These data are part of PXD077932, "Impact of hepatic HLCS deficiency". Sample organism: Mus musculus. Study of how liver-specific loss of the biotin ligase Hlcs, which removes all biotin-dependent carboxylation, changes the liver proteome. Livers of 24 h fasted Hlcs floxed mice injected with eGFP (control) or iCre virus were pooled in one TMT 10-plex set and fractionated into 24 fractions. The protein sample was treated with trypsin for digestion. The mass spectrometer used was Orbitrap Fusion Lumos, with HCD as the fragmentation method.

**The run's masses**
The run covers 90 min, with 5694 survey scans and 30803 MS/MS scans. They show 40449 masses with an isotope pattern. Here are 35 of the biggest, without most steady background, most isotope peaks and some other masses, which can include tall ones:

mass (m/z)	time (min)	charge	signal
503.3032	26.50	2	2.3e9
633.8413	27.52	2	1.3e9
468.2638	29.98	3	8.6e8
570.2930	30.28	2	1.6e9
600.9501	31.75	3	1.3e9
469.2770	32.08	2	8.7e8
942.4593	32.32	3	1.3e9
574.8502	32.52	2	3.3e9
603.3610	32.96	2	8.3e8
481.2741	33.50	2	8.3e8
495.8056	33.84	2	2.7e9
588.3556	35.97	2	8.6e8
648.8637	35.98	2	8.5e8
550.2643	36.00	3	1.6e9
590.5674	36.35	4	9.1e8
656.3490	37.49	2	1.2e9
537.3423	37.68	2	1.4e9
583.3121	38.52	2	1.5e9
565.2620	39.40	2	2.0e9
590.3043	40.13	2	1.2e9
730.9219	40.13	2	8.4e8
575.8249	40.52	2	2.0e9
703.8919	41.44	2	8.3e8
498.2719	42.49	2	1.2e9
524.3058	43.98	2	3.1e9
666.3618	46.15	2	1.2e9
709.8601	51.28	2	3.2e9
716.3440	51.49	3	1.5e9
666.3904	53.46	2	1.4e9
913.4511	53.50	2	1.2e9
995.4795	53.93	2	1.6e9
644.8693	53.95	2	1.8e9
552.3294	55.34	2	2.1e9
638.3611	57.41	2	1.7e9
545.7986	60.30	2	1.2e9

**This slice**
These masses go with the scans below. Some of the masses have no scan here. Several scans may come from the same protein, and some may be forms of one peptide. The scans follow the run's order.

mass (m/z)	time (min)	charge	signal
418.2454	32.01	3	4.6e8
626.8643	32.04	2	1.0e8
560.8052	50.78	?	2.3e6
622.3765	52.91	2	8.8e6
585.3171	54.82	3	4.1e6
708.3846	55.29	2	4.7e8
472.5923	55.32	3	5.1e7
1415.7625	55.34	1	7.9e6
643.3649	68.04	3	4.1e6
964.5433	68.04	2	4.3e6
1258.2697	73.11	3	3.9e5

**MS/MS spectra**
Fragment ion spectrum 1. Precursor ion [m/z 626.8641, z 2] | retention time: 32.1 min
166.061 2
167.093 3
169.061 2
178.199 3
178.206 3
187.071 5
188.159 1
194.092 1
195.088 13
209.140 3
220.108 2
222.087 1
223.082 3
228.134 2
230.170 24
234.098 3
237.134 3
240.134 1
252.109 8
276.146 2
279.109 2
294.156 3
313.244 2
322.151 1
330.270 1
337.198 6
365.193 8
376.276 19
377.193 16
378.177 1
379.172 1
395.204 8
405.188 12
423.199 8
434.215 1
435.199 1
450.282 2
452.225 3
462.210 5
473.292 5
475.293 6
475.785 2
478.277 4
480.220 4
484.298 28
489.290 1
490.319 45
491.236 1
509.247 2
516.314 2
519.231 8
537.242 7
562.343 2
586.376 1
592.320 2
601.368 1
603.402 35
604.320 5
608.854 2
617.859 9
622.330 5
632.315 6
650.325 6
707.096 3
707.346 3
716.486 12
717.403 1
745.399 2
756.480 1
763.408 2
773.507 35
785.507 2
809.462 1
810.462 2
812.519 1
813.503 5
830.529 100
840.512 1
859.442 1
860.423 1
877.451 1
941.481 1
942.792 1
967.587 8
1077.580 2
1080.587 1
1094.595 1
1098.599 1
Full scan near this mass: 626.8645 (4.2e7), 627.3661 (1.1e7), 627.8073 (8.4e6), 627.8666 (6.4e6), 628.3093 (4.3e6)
Peak labels: 376.276 [y1 +K[+229.1629]], 490.319 [y2 +N], 603.402 [y3 +I], 716.486 [y4 +L], 773.507 [y5 +G], 830.529 [y6 +G], 967.587 [y7 +H], 484.298 [y7^2], 562.343 [y9^2 +GV], 187.071 [b2 +EG], 423.199 [b4 +VH], 480.220 [b5 +G], 537.242 [b6 +G], 650.325 [b7 +L], 763.408 [b8 +I], 877.451 [b9 +N], 473.292 [y2-17], 586.376 [y3-17], 756.480 [y5-17], 813.503 [y6-17], 475.785 [y7-17^2], 169.061 [b2-18], 405.188 [b4-18], 462.210 [b5-18], 519.231 [b6-18], 632.315 [b7-18], 745.399 [b8-18], 859.442 [b9-18], 860.423 [b9-17], 395.204 [a4], 452.225 [a5], 509.247 [a6], 622.330 [a7], 617.859 [precursor-18^2], 167.093 [int HG-28], 195.088 [int HG], 209.140 [int VH-28], 228.134 [int IN], 237.134 [int VH], 252.109 [int HGG], 294.156 [int GVH], 365.193 [int HGGL], 230.170 [cleaved tag]
Candidates: {"EGVHGGLINK[+229.1629]": "99%"}

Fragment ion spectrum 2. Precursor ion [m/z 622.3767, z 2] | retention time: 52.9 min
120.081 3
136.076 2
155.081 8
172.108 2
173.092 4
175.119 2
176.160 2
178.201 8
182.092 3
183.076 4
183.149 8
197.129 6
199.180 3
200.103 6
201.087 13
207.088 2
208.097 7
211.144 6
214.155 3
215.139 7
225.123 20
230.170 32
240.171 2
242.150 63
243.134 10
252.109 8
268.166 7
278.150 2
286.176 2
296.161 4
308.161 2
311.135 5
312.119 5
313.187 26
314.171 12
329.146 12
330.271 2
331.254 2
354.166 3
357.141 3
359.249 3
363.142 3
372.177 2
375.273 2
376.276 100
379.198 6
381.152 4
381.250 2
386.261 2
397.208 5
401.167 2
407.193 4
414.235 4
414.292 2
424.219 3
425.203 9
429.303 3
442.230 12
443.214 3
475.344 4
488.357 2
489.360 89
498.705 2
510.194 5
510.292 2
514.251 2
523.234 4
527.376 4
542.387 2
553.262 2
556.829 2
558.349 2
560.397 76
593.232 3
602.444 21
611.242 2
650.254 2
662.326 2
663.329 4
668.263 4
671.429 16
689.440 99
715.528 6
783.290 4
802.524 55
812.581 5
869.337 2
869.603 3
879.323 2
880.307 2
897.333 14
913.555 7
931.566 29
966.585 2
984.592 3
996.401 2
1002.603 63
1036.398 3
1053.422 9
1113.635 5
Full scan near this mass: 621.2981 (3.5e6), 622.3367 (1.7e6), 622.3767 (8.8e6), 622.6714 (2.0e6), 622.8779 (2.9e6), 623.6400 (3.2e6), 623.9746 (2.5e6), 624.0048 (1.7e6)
Peak labels: 376.276 [y1 +K[+229.1629]], 489.360 [y2 +L], 560.397 [y3 +A], 689.440 [y4 +E], 802.524 [y5 +I], 931.566 [y6 +E], 1002.603 [y7 +A], 242.150 [b2 +LQ], 313.187 [b3 +A], 442.230 [b4 +E], 359.249 [y1-17], 542.387 [y3-18], 671.429 [y4-18], 913.555 [y6-18], 984.592 [y7-18], 1113.635 [y8-17], 556.829 [y8-18^2], 225.123 [b2-17], 296.161 [b3-17], 424.219 [b4-18], 425.203 [b4-17], 214.155 [a2], 414.235 [a4], 172.108 [int QA-28], 173.092 [int AE-28], 183.076 [int AE-18], 200.103 [int QA], 201.087 [int AE], 215.139 [int EI-28], 243.134 [int EI], 311.135 [int QAE-18], 314.171 [int AEI], 329.146 [int QAE], 354.166 [int EIE-18], 372.177 [int EIE], 443.214 [int AEIE], 230.170 [cleaved tag]
Candidates: {"LQAEIEALK[+229.1629]": "99%"}

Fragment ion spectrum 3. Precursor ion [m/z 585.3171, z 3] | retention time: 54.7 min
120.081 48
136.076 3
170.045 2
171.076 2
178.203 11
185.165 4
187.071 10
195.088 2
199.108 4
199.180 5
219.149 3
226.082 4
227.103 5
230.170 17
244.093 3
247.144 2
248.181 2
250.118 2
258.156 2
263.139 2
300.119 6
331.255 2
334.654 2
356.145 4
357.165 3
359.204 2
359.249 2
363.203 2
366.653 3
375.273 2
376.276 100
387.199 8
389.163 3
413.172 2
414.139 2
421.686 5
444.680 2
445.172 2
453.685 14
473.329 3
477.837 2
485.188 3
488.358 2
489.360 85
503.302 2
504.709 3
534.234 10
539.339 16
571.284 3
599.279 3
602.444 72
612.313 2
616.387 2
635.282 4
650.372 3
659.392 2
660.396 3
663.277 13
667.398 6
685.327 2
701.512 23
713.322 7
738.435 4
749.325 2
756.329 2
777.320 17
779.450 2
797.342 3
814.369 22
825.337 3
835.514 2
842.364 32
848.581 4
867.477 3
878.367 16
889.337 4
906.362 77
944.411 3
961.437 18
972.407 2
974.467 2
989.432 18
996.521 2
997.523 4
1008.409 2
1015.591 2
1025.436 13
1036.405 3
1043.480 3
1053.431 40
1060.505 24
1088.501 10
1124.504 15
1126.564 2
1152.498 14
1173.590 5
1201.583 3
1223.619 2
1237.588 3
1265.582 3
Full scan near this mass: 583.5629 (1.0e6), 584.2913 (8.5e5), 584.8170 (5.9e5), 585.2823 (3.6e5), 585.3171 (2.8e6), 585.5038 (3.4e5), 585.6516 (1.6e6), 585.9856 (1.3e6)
Peak labels: 376.276 [y1 +K[+229.1629]], 489.360 [y2 +I], 602.444 [y3 +L], 701.512 [y4 +V], 848.581 [y5 +F], 258.156 [b2 +RT], 387.199 [b3 +E], 534.234 [b4 +M[+15.9949]], 663.277 [b5 +E], 777.320 [b6 +N], 389.163 [b6^2], 906.362 [b7 +E], 453.685 [b7^2], 1053.431 [b8 +F], 1152.498 [b9 +V], 1265.582 [b10 +L], 359.249 [y1-17], 599.279 [b5-64], 713.322 [b6-64], 842.364 [b7-64], 889.337 [b7-17], 444.680 [b7-18^2], 445.172 [b7-17^2], 989.432 [b8-64], 1036.405 [b8-17], 1088.501 [b9-64], 1201.583 [b10-64], 359.204 [a3], 635.282 [a5], 749.325 [a6], 878.367 [a7], 1025.436 [a8], 1124.504 [a9], 1237.588 [a10], 219.149 [int FV-28], 226.082 [int EN-18], 244.093 [int EN], 247.144 [int FV], 120.081 [imm(F)], 230.170 [cleaved tag]
Candidates: {"RTEM[+15.9949]ENEFVLIK[+229.1629]": "99%"}

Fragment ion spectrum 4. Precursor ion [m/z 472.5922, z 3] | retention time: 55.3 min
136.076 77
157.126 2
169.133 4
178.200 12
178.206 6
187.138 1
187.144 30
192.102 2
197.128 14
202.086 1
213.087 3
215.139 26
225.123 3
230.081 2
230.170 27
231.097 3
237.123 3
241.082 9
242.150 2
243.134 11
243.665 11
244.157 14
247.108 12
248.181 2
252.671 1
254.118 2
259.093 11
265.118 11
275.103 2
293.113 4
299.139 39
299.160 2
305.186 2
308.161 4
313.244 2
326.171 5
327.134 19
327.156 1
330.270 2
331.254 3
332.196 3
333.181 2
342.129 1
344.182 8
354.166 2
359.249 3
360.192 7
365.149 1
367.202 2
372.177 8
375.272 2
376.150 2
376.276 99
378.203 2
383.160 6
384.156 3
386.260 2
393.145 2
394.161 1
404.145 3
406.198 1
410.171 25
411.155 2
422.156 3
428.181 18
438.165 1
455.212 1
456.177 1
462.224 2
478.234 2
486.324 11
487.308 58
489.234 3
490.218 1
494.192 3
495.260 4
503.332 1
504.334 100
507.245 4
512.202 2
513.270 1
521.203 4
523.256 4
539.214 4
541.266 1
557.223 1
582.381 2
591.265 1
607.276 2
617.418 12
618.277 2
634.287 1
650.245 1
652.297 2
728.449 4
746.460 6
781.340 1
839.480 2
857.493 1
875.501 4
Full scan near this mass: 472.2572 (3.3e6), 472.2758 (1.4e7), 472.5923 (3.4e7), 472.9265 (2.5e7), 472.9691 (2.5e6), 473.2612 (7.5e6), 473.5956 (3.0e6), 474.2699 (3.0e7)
Peak labels: 376.276 [y1 +K[+229.1629]], 504.334 [y2 +Q], 252.671 [y2^2], 617.418 [y3 +I], 746.460 [y4 +E], 875.501 [y5 +E], 327.134 [b2 +YY], 428.181 [b3 +T], 541.266 [b4 +L], 359.249 [y1-17], 486.324 [y2-18], 487.308 [y2-17], 244.157 [y2-17^2], 728.449 [y4-18], 857.493 [y5-18], 410.171 [b3-18], 523.256 [b4-18], 652.297 [b5-18], 781.340 [b6-18], 299.139 [a2], 513.270 [a4], 187.144 [int TL-28], 197.128 [int TL-18], 215.139 [int TL], 225.123 [int LE-18], 231.097 [int EE-28], 237.123 [int YT-28], 241.082 [int EE-18], 242.150 [int IQ], 243.134 [int LE], 247.108 [int YT-18], 259.093 [int EE], 265.118 [int YT], 326.171 [int TLE-18], 344.182 [int TLE], 354.166 [int LEE-18], 360.192 [int YTL-18], 372.177 [int LEE], 378.203 [int YTL], 507.245 [int YTLE], 136.076 [imm(Y)], 230.170 [cleaved tag]
Candidates: {"YYTLEEIQK[+229.1629]": "99%"}

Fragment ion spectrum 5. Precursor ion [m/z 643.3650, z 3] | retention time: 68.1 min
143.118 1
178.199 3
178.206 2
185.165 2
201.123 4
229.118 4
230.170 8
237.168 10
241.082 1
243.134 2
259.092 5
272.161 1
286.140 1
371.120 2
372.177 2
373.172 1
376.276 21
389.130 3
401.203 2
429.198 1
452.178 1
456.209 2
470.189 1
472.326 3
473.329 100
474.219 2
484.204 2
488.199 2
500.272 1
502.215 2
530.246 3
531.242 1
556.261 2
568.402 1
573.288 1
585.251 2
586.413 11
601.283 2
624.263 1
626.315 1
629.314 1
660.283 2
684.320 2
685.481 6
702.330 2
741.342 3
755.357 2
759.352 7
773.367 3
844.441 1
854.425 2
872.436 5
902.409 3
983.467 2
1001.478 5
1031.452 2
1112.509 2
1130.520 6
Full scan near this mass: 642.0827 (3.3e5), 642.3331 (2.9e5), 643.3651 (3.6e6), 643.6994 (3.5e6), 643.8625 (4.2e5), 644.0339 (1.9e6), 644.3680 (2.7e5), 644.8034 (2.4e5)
Peak labels: 376.276 [y1 +K[+229.1629]], 473.329 [y2 +P], 237.168 [y2^2], 586.413 [y3 +I], 685.481 [y4 +V], 229.118 [b2 +VE], 286.140 [b3 +G], 373.172 [b4 +S], 488.199 [b5 +D], 601.283 [b6 +I], 702.330 [b7 +T], 759.352 [b8 +G], 872.436 [b9 +I], 1001.478 [b10 +E], 1130.520 [b11 +E], 568.402 [y3-18], 470.189 [b5-18], 684.320 [b7-18], 741.342 [b8-18], 854.425 [b9-18], 983.467 [b10-18], 1112.509 [b11-18], 201.123 [a2], 573.288 [a6], 844.441 [a9], 241.082 [int EE-18], 243.134 [int IE], 259.092 [int EE], 272.161 [int ITG], 372.177 [int IEE], 389.130 [int EGSD], 401.203 [int TGIE], 429.198 [int GIEE], 230.170 [cleaved tag]
Candidates: {"VEGSDITGIEEIVIPK[+229.1629]": "99%"}

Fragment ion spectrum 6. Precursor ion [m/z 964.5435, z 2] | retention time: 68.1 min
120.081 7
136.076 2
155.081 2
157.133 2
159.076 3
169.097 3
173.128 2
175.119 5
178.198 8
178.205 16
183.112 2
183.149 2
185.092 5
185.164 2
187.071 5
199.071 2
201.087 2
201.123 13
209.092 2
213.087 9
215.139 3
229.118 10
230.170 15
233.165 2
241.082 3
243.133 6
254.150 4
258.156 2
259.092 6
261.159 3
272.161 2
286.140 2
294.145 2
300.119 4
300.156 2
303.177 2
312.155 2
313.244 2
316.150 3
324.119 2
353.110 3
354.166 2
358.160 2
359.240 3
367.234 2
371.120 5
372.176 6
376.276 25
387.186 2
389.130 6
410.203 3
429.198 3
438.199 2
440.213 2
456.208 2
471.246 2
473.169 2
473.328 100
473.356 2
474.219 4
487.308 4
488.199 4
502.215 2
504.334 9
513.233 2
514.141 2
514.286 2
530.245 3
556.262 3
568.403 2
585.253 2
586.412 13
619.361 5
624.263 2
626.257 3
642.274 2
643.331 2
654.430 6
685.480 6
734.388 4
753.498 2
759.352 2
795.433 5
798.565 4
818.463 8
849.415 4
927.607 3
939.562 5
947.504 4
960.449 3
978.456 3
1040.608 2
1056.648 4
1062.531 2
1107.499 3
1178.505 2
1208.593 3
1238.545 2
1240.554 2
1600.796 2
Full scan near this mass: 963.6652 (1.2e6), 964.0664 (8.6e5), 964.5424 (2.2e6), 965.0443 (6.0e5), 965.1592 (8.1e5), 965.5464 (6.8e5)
The same neutral mass as scan 5, at another charge and at about the same time. Shared peaks include scan 5's b2, b3, b5, b8, y1, y2, y3 and y4.
Peak labels: 376.276 [y1 +K[+229.1629]], 473.328 [y2 +P], 586.412 [y3 +I], 685.480 [y4 +V], 798.565 [y5 +I], 927.607 [y6 +E], 1056.648 [y7 +E], 229.118 [b2 +VE], 286.140 [b3 +G], 488.199 [b5 +SD], 759.352 [b8 +ITG], 568.403 [y3-18], 201.123 [a2], 254.150 [int ITG-18], 272.161 [int ITG], 300.156 [int GIE], 316.150 [int SDI], 354.166 [int IEE-18], 372.176 [int IEE], 387.186 [int DITG], 389.130 [int EGSD], 429.198 [int GIEE], 471.246 [int EEIV], 230.170 [cleaved tag]
Candidates: {"VEGSDITGIEEIVIPK[+229.1629]": "99%"}

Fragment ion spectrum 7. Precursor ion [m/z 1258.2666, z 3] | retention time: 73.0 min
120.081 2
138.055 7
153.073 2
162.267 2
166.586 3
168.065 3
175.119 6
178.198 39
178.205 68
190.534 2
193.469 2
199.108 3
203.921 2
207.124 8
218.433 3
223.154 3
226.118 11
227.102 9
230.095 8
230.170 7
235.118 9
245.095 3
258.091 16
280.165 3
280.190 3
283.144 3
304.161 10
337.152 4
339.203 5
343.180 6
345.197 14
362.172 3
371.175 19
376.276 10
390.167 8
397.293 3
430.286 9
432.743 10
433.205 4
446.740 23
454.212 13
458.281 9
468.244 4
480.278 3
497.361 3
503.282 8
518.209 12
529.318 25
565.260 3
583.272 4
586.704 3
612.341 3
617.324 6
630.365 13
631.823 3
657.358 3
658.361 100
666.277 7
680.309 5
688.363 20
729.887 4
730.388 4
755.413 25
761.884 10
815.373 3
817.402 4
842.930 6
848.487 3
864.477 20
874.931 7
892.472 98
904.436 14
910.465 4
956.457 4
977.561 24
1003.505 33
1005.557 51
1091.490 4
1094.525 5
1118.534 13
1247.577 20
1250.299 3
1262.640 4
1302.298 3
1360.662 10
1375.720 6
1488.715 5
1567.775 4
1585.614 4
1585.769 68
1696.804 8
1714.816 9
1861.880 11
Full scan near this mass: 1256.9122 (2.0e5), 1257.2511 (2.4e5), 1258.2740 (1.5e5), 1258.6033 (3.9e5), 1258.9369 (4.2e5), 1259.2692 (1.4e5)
Peak labels: 175.119 [y1 +R], 304.161 [y2 +E], 433.205 [y3 +E], 617.324 [y5 +AL], 688.363 [y6 +A], 817.402 [y7 +E], 904.436 [y8 +S], 1003.505 [y9 +V], 1118.534 [y10 +D], 1247.577 [y11 +E], 1360.662 [y12 +I], 1488.715 [y13 +Q], 1585.769 [y14 +P], 1714.816 [y15 +E], 1861.880 [y16 +F], 345.197 [b1 +[+229.1629]-D], 458.281 [b2 +I], 529.318 [b3 +A], 658.361 [b4 +E], 755.413 [b5 +P], 892.472 [b6 +H], 446.740 [b6^2], 1005.557 [b7 +I], 503.282 [b7^2], 1262.640 [b9 +PC[+57.0215]], 631.823 [b9^2], 1375.720 [b10 +L], 761.884 [b11^2 +M[+15.9949]], 874.931 [b13^2 +PE], 956.457 [b14^2 +Y], 1094.525 [b16^2 +FE], 1696.804 [y15-18], 430.286 [a2], 630.365 [a4], 864.477 [a6], 977.561 [a7], 199.108 [int EP-28], 207.124 [int PH-28], 226.118 [int PQ], 227.102 [int EP], 230.095 [int PC[+57.0215]-28], 235.118 [int PH], 245.095 [int M[+15.9949]P], 258.091 [int PC[+57.0215]], 339.203 [int PQI], 371.175 [int IPC[+57.0215]], 390.167 [int PEY], 468.244 [int EPQI], 518.209 [int PC[+57.0215]LM[+15.9949]], 583.272 [int PQIED], 666.277 [int PEYFE], 120.081 [imm(F)], 230.170 [cleaved tag]
Candidates: {"[+229.1629]-DIAEPHIPC[+57.0215]LM[+15.9949]PEYFEPQIEDVSEAALEER": "99%"}

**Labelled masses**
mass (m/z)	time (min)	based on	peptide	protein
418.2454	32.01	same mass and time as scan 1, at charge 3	EGVHGGLINK[+229.1629]	Pfn1
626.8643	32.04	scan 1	EGVHGGLINK[+229.1629]	Pfn1
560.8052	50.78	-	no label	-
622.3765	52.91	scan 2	LQAEIEALK[+229.1629]	Krt8 (or a close relative)
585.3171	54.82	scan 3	RTEM[+15.9949]ENEFVLIK[+229.1629]	Krt8 (or a close relative)
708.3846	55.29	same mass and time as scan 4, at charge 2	YYTLEEIQK[+229.1629]	Cyb5a
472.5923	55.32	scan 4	YYTLEEIQK[+229.1629]	Cyb5a
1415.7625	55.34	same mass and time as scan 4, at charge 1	YYTLEEIQK[+229.1629]	Cyb5a
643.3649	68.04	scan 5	VEGSDITGIEEIVIPK[+229.1629]	Ptcd3
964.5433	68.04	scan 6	VEGSDITGIEEIVIPK[+229.1629]	Ptcd3
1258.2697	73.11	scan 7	[+229.1629]-DIAEPHIPC[+57.0215]LM[+15.9949]PEYFEPQIEDVSEAALEER	Ptcd3

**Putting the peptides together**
- Scans 2 and 3: 2 peptides of Keratin, type II cytoskeletal 8 (Krt8, P11679). These scans cover residues 192-203 and 323-331 of its 490 residues.
- Scans 5, 6 and 7: 2 peptides of Small ribosomal subunit protein mS39 (Ptcd3, Q14C51). These scans cover residues 47-62 and 132-161 of its 685 residues.